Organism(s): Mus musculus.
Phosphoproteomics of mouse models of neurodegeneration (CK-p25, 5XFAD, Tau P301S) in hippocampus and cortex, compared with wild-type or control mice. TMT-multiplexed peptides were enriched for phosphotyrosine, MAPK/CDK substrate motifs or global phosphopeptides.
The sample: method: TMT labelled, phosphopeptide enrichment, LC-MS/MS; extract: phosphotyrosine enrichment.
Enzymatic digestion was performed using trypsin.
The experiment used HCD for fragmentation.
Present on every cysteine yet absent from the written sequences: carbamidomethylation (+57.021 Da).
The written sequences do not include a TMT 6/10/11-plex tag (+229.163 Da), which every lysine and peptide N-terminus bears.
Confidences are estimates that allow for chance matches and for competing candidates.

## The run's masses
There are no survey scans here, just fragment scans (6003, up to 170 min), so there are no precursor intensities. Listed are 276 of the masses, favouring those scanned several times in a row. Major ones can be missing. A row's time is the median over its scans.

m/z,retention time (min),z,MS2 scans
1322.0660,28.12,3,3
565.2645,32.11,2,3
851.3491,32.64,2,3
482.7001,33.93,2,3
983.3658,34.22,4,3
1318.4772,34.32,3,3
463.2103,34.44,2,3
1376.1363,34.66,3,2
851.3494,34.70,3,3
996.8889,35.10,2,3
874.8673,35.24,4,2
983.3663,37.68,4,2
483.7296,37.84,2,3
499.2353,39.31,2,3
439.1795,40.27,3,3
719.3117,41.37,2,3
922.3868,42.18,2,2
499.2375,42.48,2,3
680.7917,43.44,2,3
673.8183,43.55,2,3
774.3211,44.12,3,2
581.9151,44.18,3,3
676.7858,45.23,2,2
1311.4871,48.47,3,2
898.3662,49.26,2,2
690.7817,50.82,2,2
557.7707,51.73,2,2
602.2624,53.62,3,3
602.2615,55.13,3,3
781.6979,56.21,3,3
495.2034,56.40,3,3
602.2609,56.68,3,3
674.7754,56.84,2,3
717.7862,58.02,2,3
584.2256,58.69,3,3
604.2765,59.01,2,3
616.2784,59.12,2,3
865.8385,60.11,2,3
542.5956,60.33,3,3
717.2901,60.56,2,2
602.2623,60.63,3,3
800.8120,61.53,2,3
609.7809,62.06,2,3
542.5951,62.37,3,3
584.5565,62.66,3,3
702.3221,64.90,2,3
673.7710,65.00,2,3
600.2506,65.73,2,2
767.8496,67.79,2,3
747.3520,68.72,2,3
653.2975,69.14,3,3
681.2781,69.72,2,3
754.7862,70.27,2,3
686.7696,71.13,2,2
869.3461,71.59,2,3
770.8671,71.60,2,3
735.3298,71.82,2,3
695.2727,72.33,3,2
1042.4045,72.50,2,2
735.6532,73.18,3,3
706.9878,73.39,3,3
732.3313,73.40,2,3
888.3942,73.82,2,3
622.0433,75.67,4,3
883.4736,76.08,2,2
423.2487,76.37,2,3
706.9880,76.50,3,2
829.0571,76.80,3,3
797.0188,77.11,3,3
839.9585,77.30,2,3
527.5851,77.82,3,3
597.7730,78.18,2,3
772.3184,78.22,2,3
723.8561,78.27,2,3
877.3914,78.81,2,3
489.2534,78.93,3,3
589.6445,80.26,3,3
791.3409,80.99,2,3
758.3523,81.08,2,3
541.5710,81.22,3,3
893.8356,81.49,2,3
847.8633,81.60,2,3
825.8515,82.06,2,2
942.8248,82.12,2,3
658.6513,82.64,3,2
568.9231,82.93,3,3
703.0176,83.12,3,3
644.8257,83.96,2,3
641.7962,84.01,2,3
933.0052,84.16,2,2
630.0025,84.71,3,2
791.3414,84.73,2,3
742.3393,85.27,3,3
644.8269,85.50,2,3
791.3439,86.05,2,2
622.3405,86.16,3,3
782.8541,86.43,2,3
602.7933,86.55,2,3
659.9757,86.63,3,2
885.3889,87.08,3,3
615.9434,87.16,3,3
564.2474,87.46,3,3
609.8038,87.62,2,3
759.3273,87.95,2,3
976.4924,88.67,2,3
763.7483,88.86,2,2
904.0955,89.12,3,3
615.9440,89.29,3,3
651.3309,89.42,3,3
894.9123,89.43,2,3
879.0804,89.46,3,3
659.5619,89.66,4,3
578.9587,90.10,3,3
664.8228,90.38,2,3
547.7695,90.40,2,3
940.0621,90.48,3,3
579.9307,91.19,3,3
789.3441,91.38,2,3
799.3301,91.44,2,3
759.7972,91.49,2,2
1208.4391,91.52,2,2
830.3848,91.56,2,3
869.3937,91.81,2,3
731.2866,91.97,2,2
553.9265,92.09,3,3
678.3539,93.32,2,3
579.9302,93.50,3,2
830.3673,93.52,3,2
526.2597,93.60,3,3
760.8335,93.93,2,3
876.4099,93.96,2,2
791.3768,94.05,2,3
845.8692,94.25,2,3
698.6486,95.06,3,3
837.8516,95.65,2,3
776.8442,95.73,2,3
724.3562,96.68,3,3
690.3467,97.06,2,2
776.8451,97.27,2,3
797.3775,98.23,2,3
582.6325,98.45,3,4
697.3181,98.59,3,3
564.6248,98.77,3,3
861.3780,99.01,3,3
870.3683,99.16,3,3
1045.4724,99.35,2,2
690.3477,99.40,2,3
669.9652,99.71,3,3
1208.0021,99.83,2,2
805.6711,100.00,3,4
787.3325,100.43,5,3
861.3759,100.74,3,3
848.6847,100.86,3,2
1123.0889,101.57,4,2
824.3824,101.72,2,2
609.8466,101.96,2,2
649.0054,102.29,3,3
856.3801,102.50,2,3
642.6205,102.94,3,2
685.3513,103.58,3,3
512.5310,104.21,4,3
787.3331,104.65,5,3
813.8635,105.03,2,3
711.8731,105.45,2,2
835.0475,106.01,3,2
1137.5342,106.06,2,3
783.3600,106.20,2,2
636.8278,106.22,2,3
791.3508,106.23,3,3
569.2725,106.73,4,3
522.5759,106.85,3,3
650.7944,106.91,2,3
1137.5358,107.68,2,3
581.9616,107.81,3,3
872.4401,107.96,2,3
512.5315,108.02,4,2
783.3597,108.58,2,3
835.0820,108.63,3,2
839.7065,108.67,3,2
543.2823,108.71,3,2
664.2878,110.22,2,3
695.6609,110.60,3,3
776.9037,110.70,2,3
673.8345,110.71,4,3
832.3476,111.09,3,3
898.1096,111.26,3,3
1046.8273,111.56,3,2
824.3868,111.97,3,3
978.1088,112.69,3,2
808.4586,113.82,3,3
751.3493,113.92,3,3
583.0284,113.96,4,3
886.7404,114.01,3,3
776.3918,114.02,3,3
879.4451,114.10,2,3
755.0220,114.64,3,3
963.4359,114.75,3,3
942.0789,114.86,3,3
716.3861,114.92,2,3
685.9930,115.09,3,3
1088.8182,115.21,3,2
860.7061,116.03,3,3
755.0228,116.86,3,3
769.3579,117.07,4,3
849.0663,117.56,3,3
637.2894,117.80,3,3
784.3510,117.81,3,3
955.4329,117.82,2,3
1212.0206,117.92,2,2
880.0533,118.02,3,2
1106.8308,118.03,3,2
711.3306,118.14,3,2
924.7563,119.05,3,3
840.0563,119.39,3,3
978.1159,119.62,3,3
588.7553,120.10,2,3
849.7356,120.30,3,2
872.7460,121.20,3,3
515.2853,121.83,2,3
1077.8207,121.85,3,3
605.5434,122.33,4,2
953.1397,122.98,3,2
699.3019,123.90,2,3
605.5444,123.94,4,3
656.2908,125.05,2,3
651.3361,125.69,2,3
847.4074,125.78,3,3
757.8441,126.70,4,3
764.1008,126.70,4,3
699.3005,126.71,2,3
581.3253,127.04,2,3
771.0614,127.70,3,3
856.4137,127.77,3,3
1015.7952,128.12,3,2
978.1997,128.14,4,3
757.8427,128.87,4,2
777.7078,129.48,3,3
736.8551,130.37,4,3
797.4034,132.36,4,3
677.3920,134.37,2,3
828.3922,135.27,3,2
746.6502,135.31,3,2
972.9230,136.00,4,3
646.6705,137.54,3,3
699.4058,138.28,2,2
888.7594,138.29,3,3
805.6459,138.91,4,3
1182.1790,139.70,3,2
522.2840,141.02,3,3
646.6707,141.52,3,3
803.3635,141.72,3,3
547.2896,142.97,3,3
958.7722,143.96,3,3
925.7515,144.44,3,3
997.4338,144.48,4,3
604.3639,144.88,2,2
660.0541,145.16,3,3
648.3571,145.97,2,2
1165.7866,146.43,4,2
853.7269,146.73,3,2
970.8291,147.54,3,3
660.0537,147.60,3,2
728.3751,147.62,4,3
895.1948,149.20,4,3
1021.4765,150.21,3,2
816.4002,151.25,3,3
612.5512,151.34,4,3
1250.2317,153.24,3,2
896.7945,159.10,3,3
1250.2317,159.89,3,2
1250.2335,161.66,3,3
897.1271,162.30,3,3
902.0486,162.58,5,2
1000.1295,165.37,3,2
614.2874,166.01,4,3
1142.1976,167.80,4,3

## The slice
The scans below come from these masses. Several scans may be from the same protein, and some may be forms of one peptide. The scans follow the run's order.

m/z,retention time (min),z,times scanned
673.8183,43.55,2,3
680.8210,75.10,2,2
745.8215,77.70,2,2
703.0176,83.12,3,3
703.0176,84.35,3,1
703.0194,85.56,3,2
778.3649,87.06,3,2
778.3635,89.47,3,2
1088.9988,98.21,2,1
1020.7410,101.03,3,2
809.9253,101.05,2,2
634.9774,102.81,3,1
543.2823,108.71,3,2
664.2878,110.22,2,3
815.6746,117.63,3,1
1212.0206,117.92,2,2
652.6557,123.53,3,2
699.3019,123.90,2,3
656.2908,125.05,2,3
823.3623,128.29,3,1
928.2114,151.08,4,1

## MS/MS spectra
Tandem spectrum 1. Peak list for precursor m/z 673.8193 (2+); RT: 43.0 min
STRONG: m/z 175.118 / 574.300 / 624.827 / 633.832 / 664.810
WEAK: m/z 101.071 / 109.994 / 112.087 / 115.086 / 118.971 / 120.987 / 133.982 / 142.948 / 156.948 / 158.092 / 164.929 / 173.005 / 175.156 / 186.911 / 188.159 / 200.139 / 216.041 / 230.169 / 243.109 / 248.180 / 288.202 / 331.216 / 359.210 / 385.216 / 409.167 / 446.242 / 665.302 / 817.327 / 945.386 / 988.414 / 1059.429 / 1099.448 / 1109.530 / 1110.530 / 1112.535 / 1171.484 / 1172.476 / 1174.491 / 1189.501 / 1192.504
Hits:
* ESQY[Phospho]QNLR | 99%
From: IQ motif and SEC7 domain-containing protein 2 (Iqsec2, Q5DU25)
Fragment ions: 175.12 is y1 | 288.20 is y2 | 988.41 is y7 | 359.21 is b1 | 446.24 is b2 | 574.30 is b3 | 817.33 is b4 | 945.39 is b5 | 1059.43 is b6 | 158.09 is y1-NH3 | 385.22 is y3-NH3 | 331.22 is a1 | 624.83 is prec-H3PO4²⁺ | 664.81 is prec-H2O²⁺ | 665.30 is prec-NH3²⁺ | 101.07 is Q immonium | 112.09 is R-NH3 immonium | 216.04 is Y(ph) immonium | 230.17 is cleaved tag

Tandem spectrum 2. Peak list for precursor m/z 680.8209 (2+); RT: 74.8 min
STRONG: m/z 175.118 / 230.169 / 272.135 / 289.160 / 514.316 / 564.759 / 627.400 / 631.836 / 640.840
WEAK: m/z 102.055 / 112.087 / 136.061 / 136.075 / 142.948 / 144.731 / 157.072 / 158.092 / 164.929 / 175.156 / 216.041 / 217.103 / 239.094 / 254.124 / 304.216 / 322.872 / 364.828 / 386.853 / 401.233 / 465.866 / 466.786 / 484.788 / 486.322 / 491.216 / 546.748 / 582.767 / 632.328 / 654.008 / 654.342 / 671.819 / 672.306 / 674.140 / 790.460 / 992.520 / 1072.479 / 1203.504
Hits:
* GNLIY[Phospho]SDNR | 90%
* GNLIYS[Phospho]DNR | 5%
From: Glutamate receptor ionotropic, NMDA 2A (Grin2a, P35436)
Fragment ions for the first candidate: 175.12 is y1 | 289.16 is y2 | 491.22 is y4 | 401.23 is b2 | 514.32 is b3 | 627.40 is b4 | 1072.48 is b7 | 158.09 is y1-NH3 | 272.14 is y2-NH3 | 486.32 is a3 | 631.84 is prec-H3PO4²⁺ | 671.82 is prec-H2O²⁺ | 672.31 is prec-NH3²⁺ | 112.09 is R-NH3 immonium | 136.08 is Y immonium | 216.04 is Y(ph) immonium | 230.17 is cleaved tag

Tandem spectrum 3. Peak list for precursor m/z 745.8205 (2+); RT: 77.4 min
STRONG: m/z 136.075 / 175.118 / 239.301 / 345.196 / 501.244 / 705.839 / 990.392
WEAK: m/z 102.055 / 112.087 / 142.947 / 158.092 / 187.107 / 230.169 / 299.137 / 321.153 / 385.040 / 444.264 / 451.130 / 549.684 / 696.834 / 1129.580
Hits:
* DVY[Phospho]STDYYR | 90%
* DVYS[Phospho]TDYYR | 5%
From: BDNF/NT-3 growth factors receptor (Ntrk2, P15209) (or a close relative)
Fragment ions for the first candidate: 175.12 is y1 | 501.24 is y3 | 345.20 is b1 | 444.26 is b2 | 990.39 is b6 | 158.09 is y1-NH3 | 321.15 is y2-NH3 | 696.83 is prec-H3PO4²⁺ | 112.09 is R-NH3 immonium | 136.08 is Y immonium | 230.17 is cleaved tag

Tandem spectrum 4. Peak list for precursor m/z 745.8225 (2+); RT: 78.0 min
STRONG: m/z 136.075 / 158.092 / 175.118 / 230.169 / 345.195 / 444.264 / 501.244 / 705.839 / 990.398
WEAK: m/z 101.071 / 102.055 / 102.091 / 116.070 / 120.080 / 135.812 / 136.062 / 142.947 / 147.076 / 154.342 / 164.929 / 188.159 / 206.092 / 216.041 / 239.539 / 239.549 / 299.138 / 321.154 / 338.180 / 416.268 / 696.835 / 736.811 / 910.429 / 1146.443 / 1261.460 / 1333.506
The same precursor as scan 3. The peaks in common include that scan's b1, b2, b6, y1 and y3.
Hits:
* DVY[Phospho]STDYYR | 95%
From: BDNF/NT-3 growth factors receptor (Ntrk2, P15209) (or a close relative)
Fragment ions: 175.12 is y1 | 338.18 is y2 | 501.24 is y3 | 1146.44 is y8 | 345.20 is b1 | 444.26 is b2 | 990.40 is b6 | 158.09 is y1-NH3 | 321.15 is y2-NH3 | 416.27 is a2 | 696.84 is prec-H3PO4²⁺ | 736.81 is prec-H2O²⁺ | 136.08 is Y immonium | 216.04 is Y(ph) immonium | 230.17 is cleaved tag

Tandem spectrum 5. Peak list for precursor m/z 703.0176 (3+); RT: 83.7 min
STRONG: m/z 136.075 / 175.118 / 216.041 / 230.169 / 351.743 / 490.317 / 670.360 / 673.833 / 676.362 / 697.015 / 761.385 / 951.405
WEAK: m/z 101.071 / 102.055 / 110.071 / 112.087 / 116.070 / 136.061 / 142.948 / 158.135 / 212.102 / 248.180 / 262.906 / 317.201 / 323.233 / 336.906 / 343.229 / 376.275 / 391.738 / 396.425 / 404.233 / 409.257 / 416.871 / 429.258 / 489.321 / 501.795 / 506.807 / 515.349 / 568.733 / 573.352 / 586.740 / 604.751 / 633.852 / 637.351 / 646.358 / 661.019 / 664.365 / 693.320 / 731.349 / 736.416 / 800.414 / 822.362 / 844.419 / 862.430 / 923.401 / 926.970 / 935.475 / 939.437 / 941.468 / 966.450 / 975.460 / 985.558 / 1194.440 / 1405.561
Hits:
* SSLEDTY[Phospho]GAGDGLKR | 99%
From: IQ motif and SEC7 domain-containing protein 2 (Iqsec2, Q5DU25)
Fragment ions: 175.12 is y1 | 323.23 is y3²⁺ | 351.74 is y4²⁺ | 409.26 is y5²⁺ | 501.80 is y8²⁺ | 673.83 is y10²⁺ | 731.35 is y11²⁺ | 317.20 is b1 | 404.23 is b2 | 646.36 is b4 | 761.39 is b5 | 862.43 is b6 | 1405.56 is b11 | 515.35 is y2-NH3 | 343.23 is y4-NH3²⁺ | 429.26 is y6-NH3²⁺ | 985.56 is y8-NH3 | 844.42 is b6-H2O | 489.32 is a3 | 670.36 is prec-H3PO4³⁺ | 697.02 is prec-H2O³⁺ | 102.06 is E immonium | 112.09 is R-NH3 immonium | 136.08 is Y immonium | 216.04 is Y(ph) immonium | 230.17 is cleaved tag

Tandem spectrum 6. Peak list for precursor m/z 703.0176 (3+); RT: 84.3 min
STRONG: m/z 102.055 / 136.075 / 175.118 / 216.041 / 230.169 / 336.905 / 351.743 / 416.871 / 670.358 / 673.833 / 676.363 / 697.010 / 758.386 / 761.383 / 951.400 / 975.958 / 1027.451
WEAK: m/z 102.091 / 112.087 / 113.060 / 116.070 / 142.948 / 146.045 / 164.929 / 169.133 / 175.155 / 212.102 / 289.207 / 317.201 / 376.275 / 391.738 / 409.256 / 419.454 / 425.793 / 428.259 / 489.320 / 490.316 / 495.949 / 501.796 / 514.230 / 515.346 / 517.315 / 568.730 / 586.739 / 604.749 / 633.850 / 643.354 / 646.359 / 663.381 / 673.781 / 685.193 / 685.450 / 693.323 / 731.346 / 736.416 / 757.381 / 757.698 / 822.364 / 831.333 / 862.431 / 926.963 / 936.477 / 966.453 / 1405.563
Same precursor as scan 5. Shared peaks include that scan's b6, b11, y1, y4²⁺, y5²⁺, y8²⁺, y10²⁺ and y11²⁺.
Hits:
* SSLEDTY[Phospho]GAGDGLKR | 99%
From: IQ motif and SEC7 domain-containing protein 2 (Iqsec2, Q5DU25)
Fragment ions: 175.12 is y1 | 351.74 is y4²⁺ | 409.26 is y5²⁺ | 501.80 is y8²⁺ | 673.83 is y10²⁺ | 731.35 is y11²⁺ | 317.20 is b1 | 517.32 is b3 | 646.36 is b4 | 761.38 is b5 | 862.43 is b6 | 1405.56 is b11 | 515.35 is y2-NH3 | 685.45 is y4-NH3 | 289.21 is a1 | 489.32 is a3 | 670.36 is prec-H3PO4³⁺ | 697.01 is prec-H2O³⁺ | 102.06 is E immonium | 112.09 is R-NH3 immonium | 136.08 is Y immonium | 216.04 is Y(ph) immonium | 230.17 is cleaved tag

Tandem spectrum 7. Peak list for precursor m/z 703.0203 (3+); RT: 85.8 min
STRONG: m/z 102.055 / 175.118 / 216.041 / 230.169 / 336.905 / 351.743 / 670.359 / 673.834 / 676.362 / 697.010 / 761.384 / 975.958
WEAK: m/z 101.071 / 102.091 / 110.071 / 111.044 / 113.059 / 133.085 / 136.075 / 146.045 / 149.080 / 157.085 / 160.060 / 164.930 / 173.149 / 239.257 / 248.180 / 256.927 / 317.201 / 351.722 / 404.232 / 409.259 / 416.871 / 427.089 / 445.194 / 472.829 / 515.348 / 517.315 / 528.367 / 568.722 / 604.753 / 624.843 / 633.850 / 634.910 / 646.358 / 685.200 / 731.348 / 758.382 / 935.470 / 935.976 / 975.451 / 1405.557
Same precursor as scan 5, but 2 min later. Shared peaks include that scan's b4, b5, b11, y1, y4²⁺, y5²⁺, y10²⁺ and y11²⁺.
Hits:
* SSLEDTY[Phospho]GAGDGLKR | 95%
* SSLEDT[Phospho]YGAGDGLKR | 5%
From: IQ motif and SEC7 domain-containing protein 2 (Iqsec2, Q5DU25)
Fragment ions for the first candidate: 175.12 is y1 | 351.74 is y4²⁺ | 409.26 is y5²⁺ | 673.83 is y10²⁺ | 731.35 is y11²⁺ | 317.20 is b1 | 404.23 is b2 | 517.32 is b3 | 646.36 is b4 | 761.38 is b5 | 1405.56 is b11 | 515.35 is y2-NH3 | 670.36 is prec-H3PO4³⁺ | 697.01 is prec-H2O³⁺ | 445.19 is int(SLED) | 528.37 is int(GLK) | 102.06 is E immonium | 136.08 is Y immonium | 216.04 is Y(ph) immonium | 230.17 is cleaved tag

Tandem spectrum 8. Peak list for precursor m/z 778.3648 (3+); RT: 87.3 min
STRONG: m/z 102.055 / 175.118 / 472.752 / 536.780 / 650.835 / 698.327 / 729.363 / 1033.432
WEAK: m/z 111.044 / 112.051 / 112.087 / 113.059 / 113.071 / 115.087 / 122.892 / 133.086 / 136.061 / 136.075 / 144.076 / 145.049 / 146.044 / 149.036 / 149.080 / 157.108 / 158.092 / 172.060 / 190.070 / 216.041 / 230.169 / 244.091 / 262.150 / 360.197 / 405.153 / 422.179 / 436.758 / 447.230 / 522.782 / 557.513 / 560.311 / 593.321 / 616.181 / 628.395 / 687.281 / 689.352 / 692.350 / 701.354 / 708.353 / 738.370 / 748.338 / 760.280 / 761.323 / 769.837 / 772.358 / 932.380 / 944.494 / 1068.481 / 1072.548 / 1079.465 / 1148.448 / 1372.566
Hits:
* RIEGSGDQIDTY[Phospho]ELSGGAR | 99%
From: Dynamin-1 (Dnm1, P39053)
Fragment ions: 175.12 is y1 | 360.20 is y4 | 447.23 is y5 | 560.31 is y6 | 689.35 is y7 | 932.38 is y8 | 1033.43 is y9 | 1148.45 is y10 | 628.40 is b3 | 944.49 is b7 | 472.75 is b7²⁺ | 1072.55 is b8 | 536.78 is b8²⁺ | 593.32 is b9²⁺ | 650.84 is b10²⁺ | 701.35 is b11²⁺ | 157.11 is y1-H2O | 158.09 is y1-NH3 | 1372.57 is y12-NH3 | 692.35 is b11-H2O²⁺ | 772.36 is prec-H2O³⁺ | 244.09 is int(DQ) | 102.06 is E immonium | 112.09 is R-NH3 immonium | 136.08 is Y immonium | 216.04 is Y(ph) immonium | 230.17 is cleaved tag

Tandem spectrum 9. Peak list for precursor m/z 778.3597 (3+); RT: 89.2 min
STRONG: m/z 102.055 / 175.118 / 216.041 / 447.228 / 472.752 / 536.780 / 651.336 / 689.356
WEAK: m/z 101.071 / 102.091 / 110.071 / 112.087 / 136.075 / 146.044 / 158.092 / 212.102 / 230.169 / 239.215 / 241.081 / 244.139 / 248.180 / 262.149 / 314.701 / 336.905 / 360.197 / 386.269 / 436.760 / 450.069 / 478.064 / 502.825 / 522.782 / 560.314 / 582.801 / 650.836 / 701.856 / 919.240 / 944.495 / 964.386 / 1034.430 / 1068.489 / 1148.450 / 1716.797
The same precursor as scan 8, but 2 min later. The peaks in common include scan 8's b8²⁺, b10²⁺, y1, y4, y5, y6, y7 and y10.
Hits:
* RIEGSGDQIDTY[Phospho]ELSGGAR | 85%
* RIEGSGDQIDT[Phospho]YELSGGAR | 5%
From: Dynamin-1 (Dnm1, P39053)
Fragment ions for the first candidate: 175.12 is y1 | 360.20 is y4 | 447.23 is y5 | 560.31 is y6 | 689.36 is y7 | 1148.45 is y10 | 386.27 is b1 | 314.70 is b3²⁺ | 944.50 is b7 | 472.75 is b7²⁺ | 536.78 is b8²⁺ | 650.84 is b10²⁺ | 158.09 is y1-NH3 | 101.07 is Q immonium | 102.06 is E immonium | 112.09 is R-NH3 immonium | 136.08 is Y immonium | 216.04 is Y(ph) immonium | 230.17 is cleaved tag | 651.34 is b10²⁺ iso1

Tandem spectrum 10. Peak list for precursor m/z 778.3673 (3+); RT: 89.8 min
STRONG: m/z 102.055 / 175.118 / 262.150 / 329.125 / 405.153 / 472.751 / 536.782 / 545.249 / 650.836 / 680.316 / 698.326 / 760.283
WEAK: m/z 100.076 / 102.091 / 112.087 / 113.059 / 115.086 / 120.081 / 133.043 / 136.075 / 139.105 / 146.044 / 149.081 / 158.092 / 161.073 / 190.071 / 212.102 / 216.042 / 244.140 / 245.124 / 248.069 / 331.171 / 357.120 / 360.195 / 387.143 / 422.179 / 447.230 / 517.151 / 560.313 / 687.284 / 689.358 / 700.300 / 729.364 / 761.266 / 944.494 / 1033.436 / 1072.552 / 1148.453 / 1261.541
Same precursor as scan 8, but 2 min later. Recurring here: scan 8's b10²⁺, y1, y4, y5, y6, y7, y9 and y10.
Hits:
* RIEGSGDQIDTY[Phospho]ELSGGAR | 99%
From: Dynamin-1 (Dnm1, P39053)
Fragment ions: 175.12 is y1 | 360.20 is y4 | 447.23 is y5 | 560.31 is y6 | 689.36 is y7 | 1033.44 is y9 | 1148.45 is y10 | 1261.54 is y11 | 944.49 is b7 | 472.75 is b7²⁺ | 1072.55 is b8 | 536.78 is b8²⁺ | 650.84 is b10²⁺ | 158.09 is y1-NH3 | 102.06 is E immonium | 112.09 is R-NH3 immonium | 136.08 is Y immonium | 216.04 is Y(ph) immonium

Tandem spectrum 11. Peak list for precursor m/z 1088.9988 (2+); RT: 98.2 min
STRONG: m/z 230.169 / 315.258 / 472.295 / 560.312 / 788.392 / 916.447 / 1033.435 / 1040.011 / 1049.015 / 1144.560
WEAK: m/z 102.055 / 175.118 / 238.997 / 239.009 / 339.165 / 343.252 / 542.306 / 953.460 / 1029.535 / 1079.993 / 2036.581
Compared with scan 8, the neutral mass is about 156.09 Da lighter. Shared peaks include scan 8's y1, y6 and y9. Shifted by that mass: scan 8's b3 to 472.30 (b2 here), b7 to 788.39 (b6 here), b8 to 916.45 (b7 here).
Hits:
* IEGSGDQIDTY[Phospho]ELSGGAR | 85%
* something unlisted | 15%
From: Dynamin-1 (Dnm1, P39053)
Fragment ions: 175.12 is y1 | 560.31 is y6 | 1033.44 is y9 | 343.25 is b1 | 472.30 is b2 | 788.39 is b6 | 916.45 is b7 | 1029.54 is b8 | 1144.56 is b9 | 542.31 is y6-H2O | 315.26 is a1 | 1040.01 is prec-H3PO4²⁺ | 1079.99 is prec-H2O²⁺ | 102.06 is E immonium | 230.17 is cleaved tag

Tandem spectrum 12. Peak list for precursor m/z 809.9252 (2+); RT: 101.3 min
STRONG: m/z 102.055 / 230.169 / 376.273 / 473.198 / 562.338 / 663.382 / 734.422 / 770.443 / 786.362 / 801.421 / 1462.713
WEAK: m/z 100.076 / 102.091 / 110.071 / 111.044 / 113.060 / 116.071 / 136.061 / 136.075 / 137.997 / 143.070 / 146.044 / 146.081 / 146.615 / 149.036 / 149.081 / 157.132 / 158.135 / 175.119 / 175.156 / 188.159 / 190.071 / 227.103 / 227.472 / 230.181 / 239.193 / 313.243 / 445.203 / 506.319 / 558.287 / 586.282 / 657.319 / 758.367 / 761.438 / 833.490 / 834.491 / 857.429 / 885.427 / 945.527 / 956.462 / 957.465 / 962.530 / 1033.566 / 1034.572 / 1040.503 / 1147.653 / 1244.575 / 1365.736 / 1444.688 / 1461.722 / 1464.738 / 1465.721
Hits:
* Y[Phospho]LAEVATGEK | 99%
From: 14-3-3 protein gamma (Ywhag, P61982)
Fragment ions: 376.27 is y1 | 562.34 is y3 | 663.38 is y4 | 734.42 is y5 | 833.49 is y6 | 962.53 is y7 | 1033.57 is y8 | 473.20 is b1 | 586.28 is b2 | 657.32 is b3 | 786.36 is b4 | 885.43 is b5 | 956.46 is b6 | 445.20 is a1 | 558.29 is a2 | 758.37 is a4 | 857.43 is a5 | 801.42 is prec-NH3²⁺ | 102.06 is E immonium | 136.08 is Y immonium | 230.17 is cleaved tag

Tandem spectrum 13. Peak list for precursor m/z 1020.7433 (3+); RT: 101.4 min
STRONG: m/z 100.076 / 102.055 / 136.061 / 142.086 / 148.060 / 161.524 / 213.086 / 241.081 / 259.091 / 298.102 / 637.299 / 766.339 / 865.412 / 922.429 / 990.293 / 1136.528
Hits: unassigned

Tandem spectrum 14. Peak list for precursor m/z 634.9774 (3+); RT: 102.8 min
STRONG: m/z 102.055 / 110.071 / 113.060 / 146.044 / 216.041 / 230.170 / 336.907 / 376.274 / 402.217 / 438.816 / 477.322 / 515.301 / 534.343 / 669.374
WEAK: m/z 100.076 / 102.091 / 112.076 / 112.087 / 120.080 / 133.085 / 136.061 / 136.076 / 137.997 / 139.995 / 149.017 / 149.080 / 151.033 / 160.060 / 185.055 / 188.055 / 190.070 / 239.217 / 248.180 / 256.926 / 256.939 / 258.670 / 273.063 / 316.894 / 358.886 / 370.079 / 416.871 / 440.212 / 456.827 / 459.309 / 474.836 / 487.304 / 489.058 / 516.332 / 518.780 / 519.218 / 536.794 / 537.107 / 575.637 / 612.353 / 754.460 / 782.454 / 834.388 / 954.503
Hits:
* GDIPGLGDDGY[Phospho]GTK | 99%
From: Disks large homolog 2 (Dlg2, Q91XM9)
Fragment ions: 376.27 is y1 | 477.32 is y2 | 534.34 is y3 | 834.39 is y5 | 402.22 is b2 | 515.30 is b3 | 612.35 is b4 | 669.37 is b5 | 782.45 is b6 | 954.50 is b8 | 459.31 is y2-H2O | 516.33 is y3-H2O | 258.67 is y3-H2O²⁺ | 487.30 is a3 | 754.46 is a6 | 440.21 is int(PGLGD) | 136.08 is Y immonium | 216.04 is Y(ph) immonium | 230.17 is cleaved tag

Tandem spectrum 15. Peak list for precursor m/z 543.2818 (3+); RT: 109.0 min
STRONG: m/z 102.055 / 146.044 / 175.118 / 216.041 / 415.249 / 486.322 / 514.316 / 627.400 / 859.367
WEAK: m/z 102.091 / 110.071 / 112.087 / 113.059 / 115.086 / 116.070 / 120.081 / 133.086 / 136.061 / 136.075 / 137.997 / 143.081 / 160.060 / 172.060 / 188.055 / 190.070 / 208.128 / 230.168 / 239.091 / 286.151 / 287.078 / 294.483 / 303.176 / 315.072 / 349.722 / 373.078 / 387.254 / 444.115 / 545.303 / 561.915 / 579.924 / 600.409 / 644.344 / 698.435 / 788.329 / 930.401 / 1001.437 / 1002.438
Hits:
* GQVLAAAY[Phospho]ELQR | 99%
From: Spectrin beta chain (Sptbn2, Q68FG2)
Fragment ions: 175.12 is y1 | 303.18 is y2 | 545.30 is y4 | 788.33 is y5 | 859.37 is y6 | 930.40 is y7 | 1001.44 is y8 | 415.25 is b2 | 514.32 is b3 | 627.40 is b4 | 698.44 is b5 | 286.15 is y2-NH3 | 387.25 is a2 | 486.32 is a3 | 115.09 is int(AA-CO) | 143.08 is int(AA) | 287.08 is int(AY[Phospho]-CO) | 315.07 is int(AY[Phospho]) | 373.08 is int(Y[Phospho]E) | 444.12 is int(AY[Phospho]E) | 102.06 is E immonium | 112.09 is R-NH3 immonium | 136.08 is Y immonium | 216.04 is Y(ph) immonium | 230.17 is cleaved tag | 1002.44 is y8 iso1

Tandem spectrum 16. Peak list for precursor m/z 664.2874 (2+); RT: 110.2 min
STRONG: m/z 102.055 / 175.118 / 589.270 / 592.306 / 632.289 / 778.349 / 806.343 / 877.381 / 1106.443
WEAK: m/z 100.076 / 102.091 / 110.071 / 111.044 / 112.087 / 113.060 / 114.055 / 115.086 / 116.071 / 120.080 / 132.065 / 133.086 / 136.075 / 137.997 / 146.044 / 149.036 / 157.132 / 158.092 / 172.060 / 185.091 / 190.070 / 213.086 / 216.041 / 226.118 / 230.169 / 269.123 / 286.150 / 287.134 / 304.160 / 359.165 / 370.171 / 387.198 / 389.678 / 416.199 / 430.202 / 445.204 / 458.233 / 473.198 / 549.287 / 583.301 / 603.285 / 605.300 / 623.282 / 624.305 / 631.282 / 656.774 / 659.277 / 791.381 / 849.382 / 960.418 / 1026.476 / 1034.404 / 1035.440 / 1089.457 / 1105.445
Hits:
* Y[Phospho]WFAM[Oxidation]ER | 99%
From: V-type proton ATPase subunit S1 (Atp6ap1, Q9R1Q9)
Fragment ions: 175.12 is y1 | 304.16 is y2 | 473.20 is b1 | 659.28 is b2 | 806.34 is b3 | 877.38 is b4 | 158.09 is y1-NH3 | 286.15 is y2-H2O | 287.13 is y2-NH3 | 387.20 is y3-CH4SO | 458.23 is y4-CH4SO | 605.30 is y5-CH4SO | 791.38 is y6-CH4SO | 960.42 is b5-CH4SO | 1089.46 is b6-CH4SO | 445.20 is a1 | 631.28 is a2 | 778.35 is a3 | 849.38 is a4 | 632.29 is prec-CH4SO²⁺ | 102.06 is E immonium | 112.09 is R-NH3 immonium | 120.08 is F immonium | 136.08 is Y immonium | 216.04 is Y(ph) immonium | 230.17 is cleaved tag

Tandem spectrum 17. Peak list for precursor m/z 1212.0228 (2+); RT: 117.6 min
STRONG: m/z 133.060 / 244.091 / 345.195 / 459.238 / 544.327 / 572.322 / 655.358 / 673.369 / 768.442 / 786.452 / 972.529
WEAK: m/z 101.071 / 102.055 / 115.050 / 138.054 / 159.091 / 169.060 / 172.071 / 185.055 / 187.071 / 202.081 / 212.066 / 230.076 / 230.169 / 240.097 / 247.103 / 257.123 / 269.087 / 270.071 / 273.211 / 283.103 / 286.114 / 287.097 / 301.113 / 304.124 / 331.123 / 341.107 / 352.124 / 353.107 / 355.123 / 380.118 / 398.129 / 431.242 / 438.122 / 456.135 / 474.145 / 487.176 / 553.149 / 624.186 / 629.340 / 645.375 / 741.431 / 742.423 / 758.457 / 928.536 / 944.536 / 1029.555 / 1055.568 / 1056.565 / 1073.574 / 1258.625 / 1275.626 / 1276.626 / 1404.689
Hits:
* DNLTLWTSDQQDDDGGEGNN | 99%
From: 14-3-3 protein gamma (Ywhag, P61982)
Fragment ions: 133.06 is y1 | 247.10 is y2 | 304.12 is y3 | 345.20 is b1 | 459.24 is b2 | 572.32 is b3 | 673.37 is b4 | 786.45 is b5 | 972.53 is b6 | 1073.57 is b7 | 1275.63 is b9 | 115.05 is y1-H2O | 230.08 is y2-NH3 | 286.11 is y3-H2O | 287.10 is y3-NH3 | 655.36 is b4-H2O | 768.44 is b5-H2O | 1055.57 is b7-H2O | 431.24 is a2 | 544.33 is a3 | 645.38 is a4 | 758.46 is a5 | 944.54 is a6 | 169.06 is int(GE-H2O) | 172.07 is int(GN) | 187.07 is int(GE) | 244.09 is int(DQ) | 257.12 is int(QQ) | 283.10 is int(EGN-H2O) | 301.11 is int(EGN) | 331.12 is int(SDQ) | 474.15 is int(QDDD) | 487.18 is int(DQQD) | 101.07 is Q immonium | 102.06 is E immonium | 159.09 is W immonium | 230.17 is cleaved tag | 1056.57 is b7-H2O iso1 | 1276.63 is b9 iso1

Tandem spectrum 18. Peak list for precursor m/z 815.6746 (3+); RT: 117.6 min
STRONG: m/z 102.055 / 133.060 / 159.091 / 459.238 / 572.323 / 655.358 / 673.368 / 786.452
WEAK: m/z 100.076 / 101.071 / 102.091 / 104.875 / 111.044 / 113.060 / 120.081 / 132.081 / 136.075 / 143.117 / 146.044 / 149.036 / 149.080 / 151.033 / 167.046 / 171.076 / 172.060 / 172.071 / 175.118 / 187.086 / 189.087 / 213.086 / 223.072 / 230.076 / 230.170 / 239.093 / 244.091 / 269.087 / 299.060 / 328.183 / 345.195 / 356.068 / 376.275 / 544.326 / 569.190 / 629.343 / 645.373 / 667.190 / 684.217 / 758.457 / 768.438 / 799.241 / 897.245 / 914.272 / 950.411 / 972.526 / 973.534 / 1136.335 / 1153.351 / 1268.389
Against scan 17, the neutral mass is about 21.97 Da heavier. The peaks in common include scan 17's b1, b2, b3, b4, b5, b6 and y1.
Hits:
* DNLTLWTSDQQDDDGGEGNN, carrying a sodium ion in place of a proton (+21.982 Da) at an undetermined site | 90%
From: 14-3-3 protein gamma (Ywhag, P61982)
Fragment ions: 133.06 is y1 | 569.19 is y6 | 684.22 is y7 | 799.24 is y8 | 914.27 is y9 | 345.20 is b1 | 459.24 is b2 | 572.32 is b3 | 673.37 is b4 | 786.45 is b5 | 972.53 is b6 | 230.08 is y2-NH3 | 667.19 is y7-NH3 | 897.25 is y9-NH3 | 1153.35 is y11-NH3 | 1268.39 is y12-NH3 | 655.36 is b4-H2O | 768.44 is b5-H2O | 544.33 is a3 | 645.37 is a4 | 758.46 is a5 | 171.08 is int(TS-H2O) | 172.07 is int(GN) | 189.09 is int(TS) | 244.09 is int(DQ) | 101.07 is Q immonium | 159.09 is W immonium | 230.17 is cleaved tag

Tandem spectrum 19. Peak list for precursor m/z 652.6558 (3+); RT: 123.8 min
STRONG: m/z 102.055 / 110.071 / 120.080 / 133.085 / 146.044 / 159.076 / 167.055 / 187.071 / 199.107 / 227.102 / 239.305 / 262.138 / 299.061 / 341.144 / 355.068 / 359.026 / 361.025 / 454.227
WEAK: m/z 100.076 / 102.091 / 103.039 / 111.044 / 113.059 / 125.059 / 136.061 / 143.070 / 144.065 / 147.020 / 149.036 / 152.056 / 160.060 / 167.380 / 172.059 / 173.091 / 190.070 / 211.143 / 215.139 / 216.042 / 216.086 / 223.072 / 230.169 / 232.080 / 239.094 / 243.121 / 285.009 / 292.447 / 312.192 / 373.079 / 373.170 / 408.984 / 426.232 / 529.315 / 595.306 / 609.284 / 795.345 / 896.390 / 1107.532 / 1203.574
Hits: unidentified

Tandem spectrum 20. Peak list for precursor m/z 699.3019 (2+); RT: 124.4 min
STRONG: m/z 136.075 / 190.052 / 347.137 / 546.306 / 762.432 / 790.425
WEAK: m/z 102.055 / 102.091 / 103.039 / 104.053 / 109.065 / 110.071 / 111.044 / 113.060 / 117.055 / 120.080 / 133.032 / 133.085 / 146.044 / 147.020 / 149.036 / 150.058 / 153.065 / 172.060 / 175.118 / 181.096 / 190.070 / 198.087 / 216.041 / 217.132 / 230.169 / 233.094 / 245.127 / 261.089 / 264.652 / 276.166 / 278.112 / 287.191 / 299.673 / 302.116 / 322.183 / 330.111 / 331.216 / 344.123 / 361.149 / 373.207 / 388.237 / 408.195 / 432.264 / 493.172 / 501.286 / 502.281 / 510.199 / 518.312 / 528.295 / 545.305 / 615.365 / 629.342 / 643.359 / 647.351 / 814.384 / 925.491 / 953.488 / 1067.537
Hits:
* TTNPFYNT[Phospho]M | 99%
From: Protein phosphatase Slingshot homolog 2 (Ssh2, Q5SW75)
Fragment ions: 150.06 is y1 | 331.22 is b1 | 432.26 is b2 | 546.31 is b3 | 643.36 is b4 | 790.43 is b5 | 953.49 is b6 | 1067.54 is b7 | 233.09 is y2-H3PO4 | 347.14 is y3-H3PO4 | 510.20 is y4-H3PO4 | 528.30 is b3-H2O | 518.31 is a3 | 615.37 is a4 | 762.43 is a5 | 925.49 is a6 | 217.13 is int(PF-CO) | 245.13 is int(PF) | 278.11 is int(YN) | 104.05 is M immonium | 120.08 is F immonium | 136.08 is Y immonium | 230.17 is cleaved tag

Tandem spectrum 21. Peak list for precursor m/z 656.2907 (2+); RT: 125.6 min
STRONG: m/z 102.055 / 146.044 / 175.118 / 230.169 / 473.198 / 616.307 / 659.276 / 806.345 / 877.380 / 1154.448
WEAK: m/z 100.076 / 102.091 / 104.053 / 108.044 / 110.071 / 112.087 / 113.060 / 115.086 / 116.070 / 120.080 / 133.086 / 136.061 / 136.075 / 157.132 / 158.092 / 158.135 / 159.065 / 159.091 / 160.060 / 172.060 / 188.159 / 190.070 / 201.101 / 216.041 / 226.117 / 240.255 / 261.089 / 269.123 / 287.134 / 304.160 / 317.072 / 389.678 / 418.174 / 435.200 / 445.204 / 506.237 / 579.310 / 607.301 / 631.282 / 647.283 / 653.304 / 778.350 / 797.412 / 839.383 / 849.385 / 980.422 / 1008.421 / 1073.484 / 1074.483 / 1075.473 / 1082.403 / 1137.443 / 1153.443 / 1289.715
Relative to scan 16, the neutral mass is about 15.99 Da lighter. Shared peaks include scan 16's b1, b2, b3, b4, y1 and y2.
Hits:
* Y[Phospho]WFAMER | 99%
From: V-type proton ATPase subunit S1 (Atp6ap1, Q9R1Q9)
Fragment ions: 175.12 is y1 | 304.16 is y2 | 435.20 is y3 | 506.24 is y4 | 653.30 is y5 | 839.38 is y6 | 473.20 is b1 | 659.28 is b2 | 806.35 is b3 | 877.38 is b4 | 1008.42 is b5 | 158.09 is y1-NH3 | 287.13 is y2-NH3 | 418.17 is y3-NH3 | 445.20 is a1 | 631.28 is a2 | 778.35 is a3 | 849.39 is a4 | 980.42 is a5 | 607.30 is prec-H3PO4²⁺ | 647.28 is prec-H2O²⁺ | 261.09 is int(ME) | 102.06 is E immonium | 104.05 is M immonium | 112.09 is R-NH3 immonium | 120.08 is F immonium | 136.08 is Y immonium | 159.09 is W immonium | 216.04 is Y(ph) immonium | 230.17 is cleaved tag

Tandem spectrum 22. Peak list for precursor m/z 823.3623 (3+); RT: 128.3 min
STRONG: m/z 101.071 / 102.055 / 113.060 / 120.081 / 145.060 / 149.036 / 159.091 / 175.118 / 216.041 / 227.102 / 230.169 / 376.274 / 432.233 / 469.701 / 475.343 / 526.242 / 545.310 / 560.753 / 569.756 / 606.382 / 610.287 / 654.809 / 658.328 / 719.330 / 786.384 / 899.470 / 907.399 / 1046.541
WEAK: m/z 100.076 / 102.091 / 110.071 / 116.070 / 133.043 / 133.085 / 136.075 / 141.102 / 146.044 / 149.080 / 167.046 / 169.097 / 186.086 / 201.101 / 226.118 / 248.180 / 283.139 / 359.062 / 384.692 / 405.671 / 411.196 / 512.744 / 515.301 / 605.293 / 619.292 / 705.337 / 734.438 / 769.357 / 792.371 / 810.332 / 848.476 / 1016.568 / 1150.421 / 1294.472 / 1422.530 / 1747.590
Hits:
* LSDCSDY[Phospho]SGQFLQPEAWR | 99%
From: Voltage-dependent calcium channel gamma-7 subunit (Cacng7, P62956)
Fragment ions: 175.12 is y1 | 432.23 is y3 | 658.33 is y5 | 786.38 is y6 | 899.47 is y7 | 1046.54 is y8 | 545.31 is b3 | 705.34 is b4 | 792.37 is b5 | 907.40 is b6 | 1150.42 is b7 | 1294.47 is b9 | 1422.53 is b10 | 769.36 is y6-NH3 | 384.69 is y6-H2O²⁺ | 101.07 is Q immonium | 102.06 is E immonium | 120.08 is F immonium | 133.04 is C(cam) immonium | 136.08 is Y immonium | 159.09 is W immonium | 216.04 is Y(ph) immonium | 230.17 is cleaved tag

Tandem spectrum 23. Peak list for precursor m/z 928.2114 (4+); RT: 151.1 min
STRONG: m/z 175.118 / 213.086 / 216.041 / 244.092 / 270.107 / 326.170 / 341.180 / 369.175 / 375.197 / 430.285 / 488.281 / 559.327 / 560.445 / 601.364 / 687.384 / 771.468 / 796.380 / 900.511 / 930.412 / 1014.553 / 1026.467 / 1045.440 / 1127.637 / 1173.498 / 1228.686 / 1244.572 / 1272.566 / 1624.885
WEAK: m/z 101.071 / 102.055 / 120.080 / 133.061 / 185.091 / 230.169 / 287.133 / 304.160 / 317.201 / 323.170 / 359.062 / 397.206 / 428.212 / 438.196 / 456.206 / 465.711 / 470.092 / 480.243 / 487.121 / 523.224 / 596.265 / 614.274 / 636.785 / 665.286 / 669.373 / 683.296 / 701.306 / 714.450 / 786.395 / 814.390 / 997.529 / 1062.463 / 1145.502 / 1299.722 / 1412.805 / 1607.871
Hits:
* SLEQY[Phospho]DQVPDGVSGTSLPDLATLNEGILLAER | 99%
From: Epidermal growth factor receptor substrate 15-like 1 (Eps15l1, Q60902)
Fragment ions: 175.12 is y1 | 304.16 is y2 | 375.20 is y3 | 488.28 is y4 | 601.36 is y5 | 714.45 is y6 | 771.47 is y7 | 900.51 is y8 | 1014.55 is y9 | 1127.64 is y10 | 1228.69 is y11 | 1299.72 is y12 | 1412.81 is y13 | 1624.89 is y15 | 317.20 is b1 | 430.29 is b2 | 559.33 is b3 | 687.38 is b4 | 930.41 is b5 | 1045.44 is b6 | 1173.50 is b7 | 1272.57 is b8 | 287.13 is y2-NH3 | 997.53 is y9-NH3 | 1607.87 is y15-NH3 | 669.37 is b4-H2O | 1145.50 is a7 | 1244.57 is a8 | 185.09 is int(PD-CO) | 213.09 is int(PD) | 244.09 is int(DQ) | 270.11 is int(PDG) | 326.17 is int(LPD) | 359.06 is int(Y[Phospho]D) | 369.18 is int(VPDG) | 397.21 is int(PDLA) | 456.21 is int(PDGVS) | 487.12 is int(QY[Phospho]D) | 101.07 is Q immonium | 102.06 is E immonium | 216.04 is Y(ph) immonium | 230.17 is cleaved tag

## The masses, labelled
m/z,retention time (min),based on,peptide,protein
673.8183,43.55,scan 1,ESQY[Phospho]QNLR,Iqsec2
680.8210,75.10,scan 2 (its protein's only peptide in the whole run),GNLIY[Phospho]SDNR (site uncertain),Grin2a (rests on one peptide)
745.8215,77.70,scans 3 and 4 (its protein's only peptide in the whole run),DVY[Phospho]STDYYR,Ntrk2 (or a close relative) (rests on one peptide)
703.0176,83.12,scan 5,SSLEDTY[Phospho]GAGDGLKR,Iqsec2
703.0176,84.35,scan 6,SSLEDTY[Phospho]GAGDGLKR,Iqsec2
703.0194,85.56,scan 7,SSLEDTY[Phospho]GAGDGLKR (site uncertain),Iqsec2
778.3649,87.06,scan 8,RIEGSGDQIDTY[Phospho]ELSGGAR,Dnm1
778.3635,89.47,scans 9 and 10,RIEGSGDQIDTY[Phospho]ELSGGAR,Dnm1
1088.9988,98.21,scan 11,IEGSGDQIDTY[Phospho]ELSGGAR,Dnm1
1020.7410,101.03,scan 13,unknown,-
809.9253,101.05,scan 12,Y[Phospho]LAEVATGEK,Ywhag
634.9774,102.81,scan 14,GDIPGLGDDGY[Phospho]GTK,Dlg2
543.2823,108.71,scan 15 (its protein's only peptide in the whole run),GQVLAAAY[Phospho]ELQR,Sptbn2 (rests on one peptide)
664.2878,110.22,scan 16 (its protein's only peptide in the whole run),Y[Phospho]WFAM[Oxidation]ER,Atp6ap1 (rests on one peptide)
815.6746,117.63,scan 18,"DNLTLWTSDQQDDDGGEGNN and a sodium ion in place of a proton (+21.982 Da), position not fixed by the fragments",Ywhag
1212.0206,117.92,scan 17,DNLTLWTSDQQDDDGGEGNN,Ywhag
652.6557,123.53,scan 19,unknown,-
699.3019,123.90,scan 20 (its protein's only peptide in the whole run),TTNPFYNT[Phospho]M,Ssh2 (rests on one peptide)
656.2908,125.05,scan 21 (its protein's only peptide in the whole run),Y[Phospho]WFAMER,Atp6ap1 (rests on one peptide)
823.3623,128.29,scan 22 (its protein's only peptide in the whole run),LSDCSDY[Phospho]SGQFLQPEAWR,Cacng7 (rests on one peptide)
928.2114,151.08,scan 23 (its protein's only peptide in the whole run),SLEQY[Phospho]DQVPDGVSGTSLPDLATLNEGILLAER,Eps15l1 (rests on one peptide)

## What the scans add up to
- Scans 1, 5, 6 and 7: 2 peptides of IQ motif and SEC7 domain-containing protein 2 (Iqsec2, Q5DU25). These scans cover residues 86-93 and 1113-1127 of its 1478 residues.
- Scans 8, 9, 10 and 11: 2 peptides of Dynamin-1 (Dnm1, P39053). These scans cover residues 343-361 of its 867 residues.
- Scans 12, 17 and 18: 2 peptides of 14-3-3 protein gamma (Ywhag, P61982). These scans cover residues 133-142 and 228-247 of its 247 residues.